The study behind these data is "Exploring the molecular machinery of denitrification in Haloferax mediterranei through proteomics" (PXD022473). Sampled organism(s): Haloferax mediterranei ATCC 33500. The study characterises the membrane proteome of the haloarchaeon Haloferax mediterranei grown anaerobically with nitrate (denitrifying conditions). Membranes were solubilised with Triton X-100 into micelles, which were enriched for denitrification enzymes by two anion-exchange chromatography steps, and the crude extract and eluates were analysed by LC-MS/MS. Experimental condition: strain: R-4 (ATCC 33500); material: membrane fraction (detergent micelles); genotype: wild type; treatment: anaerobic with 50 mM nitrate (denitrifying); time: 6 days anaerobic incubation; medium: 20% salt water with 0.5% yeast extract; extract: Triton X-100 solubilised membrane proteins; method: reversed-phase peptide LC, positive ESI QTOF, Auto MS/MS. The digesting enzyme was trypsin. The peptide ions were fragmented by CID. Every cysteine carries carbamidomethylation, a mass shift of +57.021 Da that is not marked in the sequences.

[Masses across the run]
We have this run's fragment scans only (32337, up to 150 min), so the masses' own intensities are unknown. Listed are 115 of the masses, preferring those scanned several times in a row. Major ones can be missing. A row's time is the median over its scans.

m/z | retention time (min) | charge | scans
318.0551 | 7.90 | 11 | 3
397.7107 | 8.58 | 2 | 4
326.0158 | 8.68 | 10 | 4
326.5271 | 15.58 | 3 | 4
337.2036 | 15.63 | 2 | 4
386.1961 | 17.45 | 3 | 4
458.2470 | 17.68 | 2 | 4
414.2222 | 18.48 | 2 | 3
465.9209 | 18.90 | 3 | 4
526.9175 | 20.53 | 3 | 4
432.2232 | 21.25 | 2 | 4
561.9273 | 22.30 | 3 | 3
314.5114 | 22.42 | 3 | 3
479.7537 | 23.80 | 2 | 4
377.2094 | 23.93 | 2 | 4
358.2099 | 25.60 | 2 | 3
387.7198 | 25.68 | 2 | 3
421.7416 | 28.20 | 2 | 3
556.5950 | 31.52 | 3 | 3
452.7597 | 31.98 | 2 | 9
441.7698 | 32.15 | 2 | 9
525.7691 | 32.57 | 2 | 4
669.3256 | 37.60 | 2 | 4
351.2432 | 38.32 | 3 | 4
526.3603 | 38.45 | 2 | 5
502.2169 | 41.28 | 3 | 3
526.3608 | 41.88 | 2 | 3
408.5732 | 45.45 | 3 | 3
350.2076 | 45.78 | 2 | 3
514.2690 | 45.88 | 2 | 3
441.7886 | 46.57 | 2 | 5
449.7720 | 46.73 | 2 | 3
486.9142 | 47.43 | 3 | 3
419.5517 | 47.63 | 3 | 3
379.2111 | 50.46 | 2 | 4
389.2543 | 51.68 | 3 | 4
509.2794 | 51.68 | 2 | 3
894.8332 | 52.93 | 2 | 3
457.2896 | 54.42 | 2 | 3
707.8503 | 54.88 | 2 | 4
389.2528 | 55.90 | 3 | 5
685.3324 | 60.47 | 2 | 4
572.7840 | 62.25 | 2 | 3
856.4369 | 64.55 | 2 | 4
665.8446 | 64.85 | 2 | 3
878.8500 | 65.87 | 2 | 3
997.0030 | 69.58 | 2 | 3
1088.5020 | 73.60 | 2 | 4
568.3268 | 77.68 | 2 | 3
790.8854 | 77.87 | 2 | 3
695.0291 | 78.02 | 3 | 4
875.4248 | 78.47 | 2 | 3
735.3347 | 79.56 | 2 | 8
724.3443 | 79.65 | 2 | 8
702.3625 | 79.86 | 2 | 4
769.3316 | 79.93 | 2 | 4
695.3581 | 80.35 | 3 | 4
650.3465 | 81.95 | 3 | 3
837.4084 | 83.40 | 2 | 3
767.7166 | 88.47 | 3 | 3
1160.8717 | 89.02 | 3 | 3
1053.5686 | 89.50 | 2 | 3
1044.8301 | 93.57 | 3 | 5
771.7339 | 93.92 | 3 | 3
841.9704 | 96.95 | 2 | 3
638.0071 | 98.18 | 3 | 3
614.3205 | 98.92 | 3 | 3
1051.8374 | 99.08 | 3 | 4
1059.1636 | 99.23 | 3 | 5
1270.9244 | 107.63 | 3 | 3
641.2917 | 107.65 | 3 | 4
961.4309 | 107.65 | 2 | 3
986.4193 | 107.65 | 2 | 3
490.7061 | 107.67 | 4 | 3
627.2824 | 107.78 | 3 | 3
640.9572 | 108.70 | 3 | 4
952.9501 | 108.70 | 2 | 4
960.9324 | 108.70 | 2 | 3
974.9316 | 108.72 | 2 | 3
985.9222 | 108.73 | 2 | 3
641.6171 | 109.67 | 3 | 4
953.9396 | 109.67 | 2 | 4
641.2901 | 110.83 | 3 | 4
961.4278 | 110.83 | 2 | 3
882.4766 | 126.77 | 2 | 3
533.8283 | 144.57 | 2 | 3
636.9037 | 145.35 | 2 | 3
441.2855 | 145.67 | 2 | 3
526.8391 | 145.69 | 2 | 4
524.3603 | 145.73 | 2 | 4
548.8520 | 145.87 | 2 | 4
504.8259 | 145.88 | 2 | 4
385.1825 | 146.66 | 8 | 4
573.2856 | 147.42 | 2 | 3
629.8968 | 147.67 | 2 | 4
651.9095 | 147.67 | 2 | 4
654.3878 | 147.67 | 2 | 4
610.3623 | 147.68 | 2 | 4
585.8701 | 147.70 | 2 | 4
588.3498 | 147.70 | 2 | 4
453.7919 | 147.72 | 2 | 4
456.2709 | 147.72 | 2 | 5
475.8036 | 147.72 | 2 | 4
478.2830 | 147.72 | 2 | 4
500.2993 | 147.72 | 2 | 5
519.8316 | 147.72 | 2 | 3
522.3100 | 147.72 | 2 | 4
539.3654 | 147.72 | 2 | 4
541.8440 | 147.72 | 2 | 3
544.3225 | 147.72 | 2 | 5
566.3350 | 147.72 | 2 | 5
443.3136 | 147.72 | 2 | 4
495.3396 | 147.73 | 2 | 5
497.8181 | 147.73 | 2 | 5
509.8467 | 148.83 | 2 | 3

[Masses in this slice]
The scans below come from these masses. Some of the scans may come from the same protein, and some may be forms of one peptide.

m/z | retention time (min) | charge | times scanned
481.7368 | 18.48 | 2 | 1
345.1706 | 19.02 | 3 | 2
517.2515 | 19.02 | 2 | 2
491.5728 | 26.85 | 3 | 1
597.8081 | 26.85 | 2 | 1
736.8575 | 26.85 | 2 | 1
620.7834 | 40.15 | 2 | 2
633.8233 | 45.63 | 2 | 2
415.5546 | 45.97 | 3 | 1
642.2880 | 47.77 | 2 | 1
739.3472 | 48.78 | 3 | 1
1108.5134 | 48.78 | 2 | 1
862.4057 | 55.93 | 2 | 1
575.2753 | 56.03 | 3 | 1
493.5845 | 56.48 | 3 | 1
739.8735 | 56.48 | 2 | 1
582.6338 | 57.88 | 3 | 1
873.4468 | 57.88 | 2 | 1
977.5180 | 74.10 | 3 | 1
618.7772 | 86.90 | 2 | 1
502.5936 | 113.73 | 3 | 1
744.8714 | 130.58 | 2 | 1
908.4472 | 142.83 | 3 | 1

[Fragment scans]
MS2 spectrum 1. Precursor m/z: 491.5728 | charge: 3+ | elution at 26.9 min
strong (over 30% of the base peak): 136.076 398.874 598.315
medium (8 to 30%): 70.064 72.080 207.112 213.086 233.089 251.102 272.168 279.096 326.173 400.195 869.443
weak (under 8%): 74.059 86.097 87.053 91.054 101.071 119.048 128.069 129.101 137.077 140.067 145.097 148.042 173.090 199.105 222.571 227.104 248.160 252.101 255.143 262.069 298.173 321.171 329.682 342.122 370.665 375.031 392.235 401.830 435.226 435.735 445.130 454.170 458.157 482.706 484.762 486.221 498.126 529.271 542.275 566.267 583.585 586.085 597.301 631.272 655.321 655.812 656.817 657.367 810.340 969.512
Best candidate: YDPEVPDKQEPR - very strong
Assignments: 272.168 y(2)+; 529.271 y(4)+; 657.367 y(5)+; 869.443 y(7)+; 435.226 y(7)++; 484.762 y(8)++; 398.874 y(10)+++; 655.321 y(11)++; 279.096 b(2)+; 255.143 y(2)-NH3+; 251.102 a(2)+; 70.064 Imm-P; 72.080 Imm-V; 101.071 Imm-Q; 136.076 Imm-Y

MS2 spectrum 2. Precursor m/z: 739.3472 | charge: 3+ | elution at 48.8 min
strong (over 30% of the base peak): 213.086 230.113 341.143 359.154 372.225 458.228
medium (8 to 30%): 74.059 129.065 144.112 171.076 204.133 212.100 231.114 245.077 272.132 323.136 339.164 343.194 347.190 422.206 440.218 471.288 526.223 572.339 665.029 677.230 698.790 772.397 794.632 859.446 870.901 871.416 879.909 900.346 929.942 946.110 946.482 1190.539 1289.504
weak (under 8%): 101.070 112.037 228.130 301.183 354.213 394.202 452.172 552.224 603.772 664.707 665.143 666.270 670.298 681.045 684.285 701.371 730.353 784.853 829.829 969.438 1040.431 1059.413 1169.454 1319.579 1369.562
Best candidate: (+42.01)-STQVPDQVEDESSAETVPAGK - very strong
Assignments: 74.059 y(1)++; 204.133 y(2)+; 372.225 y(4)+; 471.288 y(5)+; 572.339 y(6)+; 701.371 y(7)+; 859.446 y(9)+; 946.482 y(10)+; 1190.539 y(12)+; 1319.579 y(13)+; 879.909 y(17)++; 359.154 b(3)+; 458.228 b(4)+; 670.298 b(6)+; 354.213 y(4)-H2O+; 870.901 y(17)-H2O++; 213.086 b(2)-H2O+; 341.143 b(3)-H2O+; 440.218 b(4)-H2O+; 129.065 internal AG; 212.100 internal TQ-H2O; 230.113 internal TQ; 245.077 internal ED; 101.070 Imm-Q

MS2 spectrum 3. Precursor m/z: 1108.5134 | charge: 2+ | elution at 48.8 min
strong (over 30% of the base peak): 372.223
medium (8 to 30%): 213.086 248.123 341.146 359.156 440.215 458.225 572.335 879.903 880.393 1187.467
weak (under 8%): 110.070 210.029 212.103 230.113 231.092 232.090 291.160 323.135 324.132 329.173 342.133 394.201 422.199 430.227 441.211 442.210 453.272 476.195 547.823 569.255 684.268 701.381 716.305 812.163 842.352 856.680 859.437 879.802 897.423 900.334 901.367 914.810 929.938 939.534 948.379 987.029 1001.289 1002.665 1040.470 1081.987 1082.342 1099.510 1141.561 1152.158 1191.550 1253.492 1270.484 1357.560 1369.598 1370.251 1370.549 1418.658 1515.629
Same neutral mass as scan 2, in a different charge state and at about the same time. Shared peaks include that scan's b(3)+, b(4)+, y(4)+, y(6)+, y(7)+, y(9)+ and y(17)++.
Best candidate: (+42.01)-STQVPDQVEDESSAETVPAGK - strong
Assignments: 372.223 y(4)+; 572.335 y(6)+; 701.381 y(7)+; 859.437 y(9)+; 1418.658 y(14)+; 879.903 y(17)++; 359.156 b(3)+; 458.225 b(4)+; 897.423 b(8)+; 1357.560 b(12)+; 1515.629 b(14)+; 213.086 b(2)-H2O+; 341.146 b(3)-H2O+; 342.133 b(3)-NH3+; 440.215 b(4)-H2O+; 880.393 b(8)-NH3+; 1253.492 b(11)-NH3+; 430.227 a(4)+; 1099.510 precursor-H2O++; 212.103 internal TQ-H2O; 230.113 internal TQ; 569.255 internal PDQVE

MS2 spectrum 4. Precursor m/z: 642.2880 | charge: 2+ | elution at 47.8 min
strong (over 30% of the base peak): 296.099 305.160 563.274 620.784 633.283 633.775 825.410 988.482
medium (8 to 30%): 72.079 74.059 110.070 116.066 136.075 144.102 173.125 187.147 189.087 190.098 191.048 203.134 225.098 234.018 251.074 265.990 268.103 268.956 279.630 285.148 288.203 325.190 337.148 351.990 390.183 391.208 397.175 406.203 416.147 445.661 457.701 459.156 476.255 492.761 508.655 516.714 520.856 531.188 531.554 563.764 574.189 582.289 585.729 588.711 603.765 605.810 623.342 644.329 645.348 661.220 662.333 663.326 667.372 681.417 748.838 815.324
Best candidate: (+43.01)-DHYDSSLTFR - strong
Assignments: 623.342 y(5)+; 825.410 y(7)+; 988.482 y(8)+; 563.274 y(9)++; 296.099 b(2)+; 459.156 b(3)+; 574.189 b(4)+; 661.220 b(5)+; 305.160 y(2)-NH3+; 406.203 y(3)-NH3+; 268.103 a(2)+; 633.283 precursor-H2O++; 633.775 precursor-NH3++; 74.059 Imm-T; 110.070 Imm-H; 136.075 Imm-Y

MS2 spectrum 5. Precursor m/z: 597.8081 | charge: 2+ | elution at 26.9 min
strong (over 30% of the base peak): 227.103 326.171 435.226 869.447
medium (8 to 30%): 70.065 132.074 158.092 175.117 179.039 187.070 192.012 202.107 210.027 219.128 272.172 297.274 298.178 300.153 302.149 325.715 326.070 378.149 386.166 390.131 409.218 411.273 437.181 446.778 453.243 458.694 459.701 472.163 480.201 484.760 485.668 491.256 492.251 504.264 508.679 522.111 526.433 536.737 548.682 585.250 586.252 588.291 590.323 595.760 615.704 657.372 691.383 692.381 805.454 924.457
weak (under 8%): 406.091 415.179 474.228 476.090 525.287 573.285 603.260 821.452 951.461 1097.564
Against scan 1, this peptide measures about 278.09 Da lighter. Recurring here: that scan's y(2)+, y(5)+, y(7)+, y(7)++ and y(8)++.
Best candidate: PEVPDKQEPR - very strong
Assignments: 175.117 y(1)+; 272.172 y(2)+; 657.372 y(5)+; 869.447 y(7)+; 435.226 y(7)++; 484.760 y(8)++; 1097.564 y(9)+; 227.103 b(2)+; 326.171 b(3)+; 158.092 y(1)-NH3+; 298.178 a(3)+; 70.065 Imm-P

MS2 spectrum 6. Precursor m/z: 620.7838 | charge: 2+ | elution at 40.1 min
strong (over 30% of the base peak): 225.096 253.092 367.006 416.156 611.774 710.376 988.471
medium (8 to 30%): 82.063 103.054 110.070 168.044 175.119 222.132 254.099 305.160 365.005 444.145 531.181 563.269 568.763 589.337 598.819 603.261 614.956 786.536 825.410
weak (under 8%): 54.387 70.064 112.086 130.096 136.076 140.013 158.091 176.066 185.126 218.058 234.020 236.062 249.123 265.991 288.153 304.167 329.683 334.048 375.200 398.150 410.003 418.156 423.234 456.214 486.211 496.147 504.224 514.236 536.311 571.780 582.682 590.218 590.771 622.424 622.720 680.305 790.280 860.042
Compared with scan 4, the neutral mass is about 43.01 Da lighter. The peaks in common include scan 4's y(7)+, y(8)+ and y(9)++. Moved by the same mass: scan 4's b(2)+ to 253.092, b(3)+ to 416.156, b(4)+ to 531.181.
Best candidate: DHYDSSLTFR - very strong
Assignments: 175.119 y(1)+; 423.234 y(3)+; 710.376 y(6)+; 825.410 y(7)+; 988.471 y(8)+; 563.269 y(9)++; 253.092 b(2)+; 416.156 b(3)+; 531.181 b(4)+; 158.091 y(1)-NH3+; 305.160 y(2)-NH3+; 398.150 b(3)-H2O+; 225.096 a(2)+; 611.774 precursor-H2O++; 249.123 internal TF; 288.153 internal SSL; 110.070 Imm-H; 112.086 Imm-R-NH3; 136.076 Imm-Y

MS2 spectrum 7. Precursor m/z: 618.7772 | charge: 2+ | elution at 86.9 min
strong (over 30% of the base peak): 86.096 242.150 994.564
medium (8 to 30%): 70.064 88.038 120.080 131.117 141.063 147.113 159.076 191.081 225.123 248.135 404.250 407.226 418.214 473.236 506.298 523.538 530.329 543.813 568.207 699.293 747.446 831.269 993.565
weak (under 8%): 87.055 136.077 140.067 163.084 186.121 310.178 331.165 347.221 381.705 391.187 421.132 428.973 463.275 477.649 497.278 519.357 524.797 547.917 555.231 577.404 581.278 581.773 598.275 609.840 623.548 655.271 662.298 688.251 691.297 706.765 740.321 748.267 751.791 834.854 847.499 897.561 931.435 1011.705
Best candidate: (+43.01)-FDDFYVPYK - weak
Assignments: 147.113 y(1)+; 310.178 y(2)+; 407.226 y(3)+; 506.298 y(4)+; 191.081 b(1)+; 421.132 b(3)+; 568.207 b(4)+; 163.084 a(1)+; 70.064 Imm-P; 88.038 Imm-D; 120.080 Imm-F; 136.077 Imm-Y

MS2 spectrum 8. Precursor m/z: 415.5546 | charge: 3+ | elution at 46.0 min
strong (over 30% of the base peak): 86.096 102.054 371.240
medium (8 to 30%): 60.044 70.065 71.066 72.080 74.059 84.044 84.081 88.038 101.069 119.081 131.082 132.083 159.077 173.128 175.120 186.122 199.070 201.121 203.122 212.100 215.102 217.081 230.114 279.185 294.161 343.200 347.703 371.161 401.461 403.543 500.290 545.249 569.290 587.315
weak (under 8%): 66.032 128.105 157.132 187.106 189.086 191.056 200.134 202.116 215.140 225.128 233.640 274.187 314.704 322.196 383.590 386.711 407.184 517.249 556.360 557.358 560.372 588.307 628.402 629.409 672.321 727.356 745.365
Best candidate: TQLSDLSEPVR - very strong
Assignments: 175.120 y(1)+; 274.187 y(2)+; 371.240 y(3)+; 186.122 y(3)++; 500.290 y(4)+; 587.315 y(5)+; 294.161 y(5)++; 230.114 b(2)+; 343.200 b(3)+; 545.249 b(5)+; 745.365 b(7)+; 212.100 b(2)-H2O+; 727.356 b(7)-H2O+; 74.059 a(1)+; 202.116 a(2)+; 173.128 internal LS-CO; 189.086 internal SE-CO; 199.070 internal SE-H2O; 201.121 internal LS; 217.081 internal SE; 60.044 Imm-S; 70.065 Imm-P; 72.080 Imm-V; 84.044 Imm-E-H2O; 86.096 Imm-L/I; 88.038 Imm-D; 102.054 Imm-E

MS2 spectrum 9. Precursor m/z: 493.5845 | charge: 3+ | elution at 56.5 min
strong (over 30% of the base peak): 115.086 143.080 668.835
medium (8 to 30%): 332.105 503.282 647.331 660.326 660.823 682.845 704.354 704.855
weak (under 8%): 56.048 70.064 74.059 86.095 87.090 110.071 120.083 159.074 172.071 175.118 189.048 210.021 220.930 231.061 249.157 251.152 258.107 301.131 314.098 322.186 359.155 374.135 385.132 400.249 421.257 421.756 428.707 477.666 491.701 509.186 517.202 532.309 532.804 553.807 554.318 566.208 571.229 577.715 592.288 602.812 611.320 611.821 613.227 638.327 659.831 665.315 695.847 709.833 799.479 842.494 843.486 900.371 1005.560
Best candidate: AADDTYHLK(+43.01)VFR - moderate
Assignments: 175.118 y(1)+; 322.186 y(2)+; 421.257 y(3)+; 842.494 y(6)+; 421.756 y(6)++; 1005.560 y(7)+; 503.282 y(7)++; 553.807 y(8)++; 611.320 y(9)++; 668.835 y(10)++; 704.354 y(11)++; 143.080 b(2)+; 258.107 b(3)+; 602.812 y(9)-NH3++; 659.831 y(10)-H2O++; 660.326 y(10)-NH3++; 695.847 y(11)-NH3++; 115.086 a(2)+; 231.061 internal DD; 251.152 internal HL; 301.131 internal YH; 314.098 internal DDT-H2O; 332.105 internal DDT; 517.202 internal DTYH; 74.059 Imm-T; 86.095 Imm-L/I; 110.071 Imm-H; 120.083 Imm-F; 611.821 y(9)++ isotope; 660.823 y(10)-NH3++ isotope; 704.855 y(11)++ isotope

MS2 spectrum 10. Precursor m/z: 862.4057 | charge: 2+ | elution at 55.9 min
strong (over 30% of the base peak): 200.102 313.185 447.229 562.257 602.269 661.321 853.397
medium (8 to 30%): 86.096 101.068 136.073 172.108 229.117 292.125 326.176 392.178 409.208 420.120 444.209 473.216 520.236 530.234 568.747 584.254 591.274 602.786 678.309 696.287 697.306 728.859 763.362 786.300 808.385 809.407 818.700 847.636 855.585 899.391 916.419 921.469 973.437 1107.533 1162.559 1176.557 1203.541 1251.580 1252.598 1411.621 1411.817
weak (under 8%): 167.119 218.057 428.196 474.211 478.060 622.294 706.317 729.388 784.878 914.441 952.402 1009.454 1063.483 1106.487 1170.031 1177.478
Best candidate: QAICGSDALFVN(+0.98)GSQR - very strong
Assignments: 447.229 y(4)+; 562.257 y(5)+; 661.321 y(6)+; 808.385 y(7)+; 921.469 y(8)+; 1107.533 y(10)+; 1251.580 y(12)+; 1411.621 y(13)+; 706.317 y(13)++; 200.102 b(2)+; 313.185 b(3)+; 473.216 b(4)+; 530.234 b(5)+; 916.419 b(9)+; 1063.483 b(10)+; 1162.559 b(11)+; 1176.557 y(11)-H2O+; 697.306 y(13)-H2O++; 786.300 b(8)-NH3+; 899.391 b(9)-NH3+; 172.108 a(2)+; 853.397 precursor-H2O++; 218.057 internal CG; 86.096 Imm-L/I

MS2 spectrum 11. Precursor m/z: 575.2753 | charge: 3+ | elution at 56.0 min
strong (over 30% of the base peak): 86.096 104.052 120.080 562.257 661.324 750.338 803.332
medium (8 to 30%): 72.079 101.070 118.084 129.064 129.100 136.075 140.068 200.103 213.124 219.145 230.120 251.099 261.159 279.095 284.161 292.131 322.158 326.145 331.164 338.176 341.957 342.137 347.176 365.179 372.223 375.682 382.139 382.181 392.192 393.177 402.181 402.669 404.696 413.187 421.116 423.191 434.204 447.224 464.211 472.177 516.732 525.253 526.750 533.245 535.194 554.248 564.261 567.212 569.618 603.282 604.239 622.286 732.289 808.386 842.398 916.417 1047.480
Same neutral mass as scan 10, in a different charge state and at about the same time. The peaks in common include that scan's b(2)+, b(9)+, y(4)+, y(5)+, y(6)+ and y(7)+.
Best candidate: QAICGSDALFVN(+0.98)GSQR - moderate
Assignments: 447.224 y(4)+; 562.257 y(5)+; 661.324 y(6)+; 331.164 y(6)++; 808.386 y(7)+; 404.696 y(7)++; 200.103 b(2)+; 732.289 b(7)+; 803.332 b(8)+; 916.417 b(9)+; 322.158 y(6)-H2O++; 101.070 a(1)+; 261.159 internal LF; 402.181 internal AICG; 72.079 Imm-V; 86.096 Imm-L/I; 120.080 Imm-F

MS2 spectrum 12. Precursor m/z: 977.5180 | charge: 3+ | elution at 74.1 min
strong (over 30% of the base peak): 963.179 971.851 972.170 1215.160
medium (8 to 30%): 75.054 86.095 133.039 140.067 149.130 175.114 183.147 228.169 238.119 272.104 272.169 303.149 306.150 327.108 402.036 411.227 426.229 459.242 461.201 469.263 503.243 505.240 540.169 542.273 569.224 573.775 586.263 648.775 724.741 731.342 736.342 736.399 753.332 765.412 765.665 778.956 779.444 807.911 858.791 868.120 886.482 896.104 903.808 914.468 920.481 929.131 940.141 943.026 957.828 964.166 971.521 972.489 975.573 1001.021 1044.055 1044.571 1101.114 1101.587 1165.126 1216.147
Best candidate: LGCK(+43.01)TQLSDLSEPVRVEPLPHADVVK - very weak
Assignments: 765.412 y(7)+; 975.573 y(9)+; 886.482 y(16)++; 943.026 y(17)++; 1044.055 y(19)++; 1215.160 y(22)++; 731.342 b(6)+; 228.169 y(2)-H2O+; 586.263 b(5)-NH3+; 303.149 a(3)+; 971.521 precursor-H2O+++; 971.851 precursor-NH3+++; 86.095 Imm-L/I

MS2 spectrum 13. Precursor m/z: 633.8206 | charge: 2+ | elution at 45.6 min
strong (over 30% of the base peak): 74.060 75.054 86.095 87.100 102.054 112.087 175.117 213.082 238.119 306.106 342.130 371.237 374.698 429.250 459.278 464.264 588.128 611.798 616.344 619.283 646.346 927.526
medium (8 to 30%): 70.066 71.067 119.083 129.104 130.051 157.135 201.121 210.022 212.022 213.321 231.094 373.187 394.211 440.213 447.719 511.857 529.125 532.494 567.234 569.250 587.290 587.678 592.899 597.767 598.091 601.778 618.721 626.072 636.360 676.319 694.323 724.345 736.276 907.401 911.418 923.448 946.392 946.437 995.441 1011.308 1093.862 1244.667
Best candidate: not identified

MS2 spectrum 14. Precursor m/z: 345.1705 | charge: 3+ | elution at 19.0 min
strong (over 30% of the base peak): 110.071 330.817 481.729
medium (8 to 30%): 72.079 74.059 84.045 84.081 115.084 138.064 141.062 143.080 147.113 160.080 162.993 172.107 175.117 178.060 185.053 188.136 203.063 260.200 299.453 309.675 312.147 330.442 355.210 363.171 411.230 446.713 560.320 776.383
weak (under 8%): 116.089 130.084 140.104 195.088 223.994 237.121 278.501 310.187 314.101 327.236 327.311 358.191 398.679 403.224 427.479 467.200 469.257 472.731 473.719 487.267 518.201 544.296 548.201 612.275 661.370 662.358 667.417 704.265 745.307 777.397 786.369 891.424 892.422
Best candidate: AADDTYHLK - very strong
Assignments: 147.113 y(1)+; 74.059 y(1)++; 260.200 y(2)+; 560.320 y(4)+; 661.370 y(5)+; 776.383 y(6)+; 891.424 y(7)+; 481.729 y(8)++; 143.080 b(2)+; 130.084 y(1)-NH3+; 472.731 y(8)-H2O++; 84.081 Imm-K-NH3; 110.071 Imm-H

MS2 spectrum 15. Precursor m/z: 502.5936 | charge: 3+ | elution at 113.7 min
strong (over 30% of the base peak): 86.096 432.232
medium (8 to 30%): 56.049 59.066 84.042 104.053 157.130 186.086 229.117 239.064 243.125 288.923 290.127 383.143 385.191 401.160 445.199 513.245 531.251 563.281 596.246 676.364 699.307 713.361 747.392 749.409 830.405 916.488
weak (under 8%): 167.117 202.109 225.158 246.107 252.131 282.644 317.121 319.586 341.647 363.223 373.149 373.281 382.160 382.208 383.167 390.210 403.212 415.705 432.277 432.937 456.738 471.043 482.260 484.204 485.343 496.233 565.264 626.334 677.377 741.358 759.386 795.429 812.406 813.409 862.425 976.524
Best candidate: QGMTILDALMWAR - very strong
Assignments: 432.232 y(3)+; 563.281 y(4)+; 676.364 y(5)+; 747.392 y(6)+; 862.425 y(7)+; 186.086 b(2)+; 317.121 b(3)+; 531.251 b(5)+; 830.405 b(8)+; 513.245 b(5)-H2O+; 626.334 b(6)-H2O+; 741.358 b(7)-H2O+; 812.406 b(8)-H2O+; 86.096 Imm-L/I; 104.053 Imm-M

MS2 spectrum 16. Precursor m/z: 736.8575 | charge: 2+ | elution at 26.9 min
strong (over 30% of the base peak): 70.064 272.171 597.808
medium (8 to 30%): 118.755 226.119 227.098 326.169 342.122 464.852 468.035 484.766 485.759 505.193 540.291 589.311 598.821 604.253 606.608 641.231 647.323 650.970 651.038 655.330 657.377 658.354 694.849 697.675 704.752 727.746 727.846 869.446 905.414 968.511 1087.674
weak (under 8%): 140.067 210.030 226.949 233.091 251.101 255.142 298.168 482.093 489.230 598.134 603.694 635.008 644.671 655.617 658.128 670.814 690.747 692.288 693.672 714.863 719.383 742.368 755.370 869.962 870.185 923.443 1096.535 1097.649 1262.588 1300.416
The same neutral mass as scan 1, in a different charge state and at about the same time. Shared peaks include scan 1's y(2)+, y(5)+, y(7)+, y(8)++ and y(11)++.
Best candidate: YDPEVPDKQEPR - very strong
Assignments: 272.171 y(2)+; 657.377 y(5)+; 869.446 y(7)+; 968.511 y(8)+; 484.766 y(8)++; 597.808 y(10)++; 655.330 y(11)++; 505.193 b(4)+; 604.253 b(5)+; 255.142 y(2)-NH3+; 755.370 y(6)-NH3+; 251.101 a(2)+; 727.846 precursor-H2O++; 326.169 internal PEV; 70.064 Imm-P

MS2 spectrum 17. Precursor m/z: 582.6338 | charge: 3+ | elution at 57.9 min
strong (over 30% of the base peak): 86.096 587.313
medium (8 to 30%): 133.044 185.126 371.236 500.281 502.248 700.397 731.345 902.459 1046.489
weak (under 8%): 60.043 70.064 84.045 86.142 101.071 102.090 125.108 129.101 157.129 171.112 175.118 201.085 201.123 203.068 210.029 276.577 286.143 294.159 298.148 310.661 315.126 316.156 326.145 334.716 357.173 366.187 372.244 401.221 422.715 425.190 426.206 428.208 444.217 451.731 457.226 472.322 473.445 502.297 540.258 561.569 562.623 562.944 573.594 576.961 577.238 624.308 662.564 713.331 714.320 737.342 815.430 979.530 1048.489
Compared with scan 8, this peptide measures about 501.24 Da heavier. The peaks in common include that scan's y(1)+, y(3)+, y(4)+, y(5)+ and y(5)++. Moved by the same mass: that scan's b(2)+ to 731.345 (b(6)+ here), b(5)+ to 1046.489 (b(9)+ here).
Best candidate: LGCK(+43.01)TQLSDLSEPVR - moderate; alternatively (+43.01)-LGCKTQLSDLSEPVR - very weak
The site of the modification is ambiguous.
Assignments for the leading candidate: 175.118 y(1)+; 371.236 y(3)+; 500.281 y(4)+; 587.313 y(5)+; 294.159 y(5)++; 700.397 y(6)+; 815.430 y(7)+; 902.459 y(8)+; 451.731 y(8)++; 171.112 b(2)+; 502.248 b(4)+; 731.345 b(6)+; 422.715 b(7)++; 1046.489 b(9)+; 713.331 b(6)-H2O+; 714.320 b(6)-NH3+; 357.173 b(6)-H2O++; 457.226 b(8)-H2O++; 576.961 precursor-NH3+++; 201.123 internal LS; 203.068 internal SD; 60.043 Imm-S; 70.064 Imm-P; 84.045 Imm-E-H2O; 86.096 Imm-L/I; 101.071 Imm-Q; 133.044 Imm-C(cam)

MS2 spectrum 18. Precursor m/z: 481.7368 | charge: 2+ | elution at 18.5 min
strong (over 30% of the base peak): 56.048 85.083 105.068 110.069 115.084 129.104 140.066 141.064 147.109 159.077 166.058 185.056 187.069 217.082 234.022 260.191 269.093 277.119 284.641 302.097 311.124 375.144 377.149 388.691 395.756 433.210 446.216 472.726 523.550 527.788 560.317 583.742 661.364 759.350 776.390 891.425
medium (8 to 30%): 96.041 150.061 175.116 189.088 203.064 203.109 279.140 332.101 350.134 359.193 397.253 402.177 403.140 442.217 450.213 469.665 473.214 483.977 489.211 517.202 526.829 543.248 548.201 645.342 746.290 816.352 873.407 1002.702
Relative to scan 14, the neutral mass is about 71.03 Da lighter. Recurring here: scan 14's y(4)+, y(5)+, y(6)+ and y(7)+. Moved by the same mass, divided by the ion's charge: scan 14's y(8)++ to 446.216 (y(7)++ here).
Best candidate: ADDTYHLK - strong
Assignments: 397.253 y(3)+; 560.317 y(4)+; 661.364 y(5)+; 776.390 y(6)+; 891.425 y(7)+; 446.216 y(7)++; 187.069 b(2)+; 302.097 b(3)+; 403.140 b(4)+; 816.352 b(7)+; 873.407 y(7)-H2O+; 548.201 b(5)-H2O+; 159.077 a(2)+; 472.726 precursor-H2O++; 473.214 precursor-NH3++; 402.177 internal TYH; 517.202 internal DTYH; 110.069 Imm-H

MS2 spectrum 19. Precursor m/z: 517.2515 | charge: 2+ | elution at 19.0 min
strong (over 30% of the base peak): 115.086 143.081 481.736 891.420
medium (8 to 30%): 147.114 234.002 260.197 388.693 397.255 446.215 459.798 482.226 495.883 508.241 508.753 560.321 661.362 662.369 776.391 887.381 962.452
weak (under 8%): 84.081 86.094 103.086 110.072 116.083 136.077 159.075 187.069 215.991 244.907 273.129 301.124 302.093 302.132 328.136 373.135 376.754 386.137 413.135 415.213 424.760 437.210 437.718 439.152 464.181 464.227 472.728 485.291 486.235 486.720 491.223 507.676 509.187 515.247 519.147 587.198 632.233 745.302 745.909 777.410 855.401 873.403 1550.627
Same neutral mass as scan 14, at another charge and at about the same time. The peaks in common include scan 14's b(2)+, y(1)+, y(2)+, y(4)+, y(5)+, y(6)+, y(7)+ and y(8)++.
Best candidate: AADDTYHLK - very strong
Assignments: 147.114 y(1)+; 260.197 y(2)+; 397.255 y(3)+; 560.321 y(4)+; 661.362 y(5)+; 776.391 y(6)+; 388.693 y(6)++; 891.420 y(7)+; 446.215 y(7)++; 962.452 y(8)+; 481.736 y(8)++; 143.081 b(2)+; 373.135 b(4)+; 887.381 b(8)+; 873.403 y(7)-H2O+; 437.210 y(7)-H2O++; 472.728 y(8)-H2O++; 115.086 a(2)+; 508.241 precursor-H2O++; 159.075 internal AD-CO; 187.069 internal AD; 84.081 Imm-K-NH3; 86.094 Imm-L/I; 110.072 Imm-H; 136.077 Imm-Y

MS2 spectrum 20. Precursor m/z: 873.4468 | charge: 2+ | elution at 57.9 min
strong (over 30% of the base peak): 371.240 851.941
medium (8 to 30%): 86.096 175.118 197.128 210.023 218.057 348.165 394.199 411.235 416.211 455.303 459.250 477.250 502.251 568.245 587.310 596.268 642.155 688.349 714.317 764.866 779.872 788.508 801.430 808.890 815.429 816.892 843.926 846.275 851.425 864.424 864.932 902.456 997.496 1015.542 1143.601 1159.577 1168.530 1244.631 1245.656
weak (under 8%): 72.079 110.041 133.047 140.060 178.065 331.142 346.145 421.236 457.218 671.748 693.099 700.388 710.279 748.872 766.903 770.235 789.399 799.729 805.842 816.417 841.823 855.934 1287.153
Relative to scan 8, the neutral mass is about 501.24 Da heavier. The peaks in common include scan 8's y(1)+, y(3)+ and y(5)+.
Best candidate: LGCK(+43.01)TQLSDLSEPVR - strong
Assignments: 175.118 y(1)+; 371.240 y(3)+; 587.310 y(5)+; 700.388 y(6)+; 815.429 y(7)+; 902.456 y(8)+; 1015.542 y(9)+; 1143.601 y(10)+; 1244.631 y(11)+; 816.892 y(14)++; 331.142 b(3)+; 502.251 b(4)+; 1159.577 b(10)+; 779.872 y(13)-NH3++; 714.317 b(6)-NH3+; 864.932 precursor-NH3++; 72.079 Imm-V; 86.096 Imm-L/I

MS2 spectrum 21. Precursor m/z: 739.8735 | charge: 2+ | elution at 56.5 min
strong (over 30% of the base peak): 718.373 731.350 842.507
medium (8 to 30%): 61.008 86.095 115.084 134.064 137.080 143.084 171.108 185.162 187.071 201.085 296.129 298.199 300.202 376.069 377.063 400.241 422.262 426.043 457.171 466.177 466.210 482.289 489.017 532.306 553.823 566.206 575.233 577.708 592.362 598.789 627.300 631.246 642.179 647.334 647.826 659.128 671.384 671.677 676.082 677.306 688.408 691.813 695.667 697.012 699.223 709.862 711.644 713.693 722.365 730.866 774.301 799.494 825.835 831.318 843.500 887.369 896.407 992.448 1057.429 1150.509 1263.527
Best candidate: AADDTYHLK(+43.01)VFR - very weak
Assignments: 592.362 y(4)+; 842.507 y(6)+; 143.084 b(2)+; 774.301 b(7)+; 688.408 y(5)-NH3+; 730.866 precursor-H2O++; 731.350 precursor-NH3++; 86.095 Imm-L/I

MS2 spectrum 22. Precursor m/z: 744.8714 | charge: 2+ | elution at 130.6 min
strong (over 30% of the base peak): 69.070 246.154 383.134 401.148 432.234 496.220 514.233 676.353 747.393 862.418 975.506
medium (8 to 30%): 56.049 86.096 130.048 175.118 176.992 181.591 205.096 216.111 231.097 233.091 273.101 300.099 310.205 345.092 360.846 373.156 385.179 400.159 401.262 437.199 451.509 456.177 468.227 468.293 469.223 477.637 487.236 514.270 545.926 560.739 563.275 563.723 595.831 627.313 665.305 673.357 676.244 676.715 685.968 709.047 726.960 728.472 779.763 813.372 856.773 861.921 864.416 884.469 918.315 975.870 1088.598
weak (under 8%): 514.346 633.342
Compared with scan 15, this peptide measures about 17.03 Da lighter. The peaks in common include scan 15's y(3)+, y(4)+, y(5)+, y(6)+ and y(7)+. Shifted by that mass: that scan's b(3)+ to 300.099, b(5)+ to 514.233, b(8)+ to 813.372.
Best candidate: (-17.03)-QGMTILDALMWAR - very strong
Assignments: 175.118 y(1)+; 246.154 y(2)+; 432.234 y(3)+; 563.275 y(4)+; 676.353 y(5)+; 747.393 y(6)+; 862.418 y(7)+; 975.506 y(8)+; 1088.598 y(9)+; 300.099 b(3)+; 401.148 b(4)+; 514.233 b(5)+; 627.313 b(6)+; 813.372 b(8)+; 383.134 b(4)-H2O+; 496.220 b(5)-H2O+; 86.096 Imm-L/I

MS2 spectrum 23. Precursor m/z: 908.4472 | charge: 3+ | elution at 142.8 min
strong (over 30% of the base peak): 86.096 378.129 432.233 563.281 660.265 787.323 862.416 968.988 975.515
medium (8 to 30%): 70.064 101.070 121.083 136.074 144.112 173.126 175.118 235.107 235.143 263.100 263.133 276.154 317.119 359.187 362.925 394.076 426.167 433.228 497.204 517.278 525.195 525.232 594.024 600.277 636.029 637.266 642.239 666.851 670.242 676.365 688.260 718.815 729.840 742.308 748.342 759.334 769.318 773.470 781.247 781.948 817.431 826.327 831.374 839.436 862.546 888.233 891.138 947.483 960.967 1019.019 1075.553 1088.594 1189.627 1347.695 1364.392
Against scan 15, this peptide measures about 1217.56 Da heavier. Shared peaks include scan 15's y(3)+, y(4)+, y(5)+ and y(7)+.
Best candidate: FDDFYVPYK(+43.01)QGMTILDALMWAR - strong
Assignments: 175.118 y(1)+; 432.233 y(3)+; 563.281 y(4)+; 676.365 y(5)+; 862.416 y(7)+; 975.515 y(8)+; 1088.594 y(9)+; 1189.627 y(10)+; 968.988 y(16)++; 263.100 b(2)+; 378.129 b(3)+; 525.195 b(4)+; 688.260 b(5)+; 787.323 b(6)+; 670.242 b(5)-H2O+; 769.318 b(6)-H2O+; 759.334 b(12)-NH3++; 235.107 a(2)+; 497.204 a(4)+; 660.265 a(5)+; 426.167 internal DFY; 525.232 internal DFYV; 748.342 internal PYK(+43.01)QGM; 70.064 Imm-P; 86.096 Imm-L/I; 101.070 Imm-Q; 136.074 Imm-Y

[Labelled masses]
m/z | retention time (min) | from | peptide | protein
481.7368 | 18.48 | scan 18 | ADDTYHLK | sdhB
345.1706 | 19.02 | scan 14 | AADDTYHLK | sdhB
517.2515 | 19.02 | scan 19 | AADDTYHLK | sdhB
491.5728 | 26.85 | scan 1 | YDPEVPDKQEPR | sdhB
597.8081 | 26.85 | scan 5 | PEVPDKQEPR | sdhB
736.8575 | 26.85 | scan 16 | YDPEVPDKQEPR | sdhB
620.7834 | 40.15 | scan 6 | DHYDSSLTFR | sdhB
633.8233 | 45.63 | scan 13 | not assigned | -
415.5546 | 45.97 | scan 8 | TQLSDLSEPVR | sdhB
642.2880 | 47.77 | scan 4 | (+43.01)-DHYDSSLTFR | sdhB
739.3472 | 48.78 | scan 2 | (+42.01)-STQVPDQVEDESSAETVPAGK | sdhB
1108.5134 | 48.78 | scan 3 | (+42.01)-STQVPDQVEDESSAETVPAGK | sdhB
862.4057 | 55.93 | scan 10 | QAICGSDALFVN(+0.98)GSQR | sdhB
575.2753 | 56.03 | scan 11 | QAICGSDALFVN(+0.98)GSQR (uncertain) | sdhB, if the peptide is right
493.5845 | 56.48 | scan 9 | AADDTYHLK(+43.01)VFR (uncertain) | sdhB, if the peptide is right
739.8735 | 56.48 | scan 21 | AADDTYHLK(+43.01)VFR (only a guess) | sdhB, if the peptide is right
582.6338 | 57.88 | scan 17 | LGCK(+43.01)TQLSDLSEPVR (site uncertain) | sdhB
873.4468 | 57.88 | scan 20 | LGCK(+43.01)TQLSDLSEPVR | sdhB
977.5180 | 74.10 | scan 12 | LGCK(+43.01)TQLSDLSEPVRVEPLPHADVVK (only a guess) | sdhB, if the peptide is right
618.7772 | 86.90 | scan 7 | (+43.01)-FDDFYVPYK (only a guess) | sdhB, if the peptide is right
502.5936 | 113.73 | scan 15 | QGMTILDALMWAR | sdhB
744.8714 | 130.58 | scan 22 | (-17.03)-QGMTILDALMWAR | sdhB
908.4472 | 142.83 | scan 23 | FDDFYVPYK(+43.01)QGMTILDALMWAR | sdhB

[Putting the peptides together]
- Scans 1, 2, 3, 4, 5, 6, 8, 10, 14, 15, 16, 17, 18, 19, 20, 22 and 23: 11 peptides of Succinate dehydrogenase (sdhB, I3R8D6). These scans cover residues 2-22, 50-58, 62-105 and 110-140 of its 293 residues. Scans 7, 9, 11, 12 and 21 may belong here too.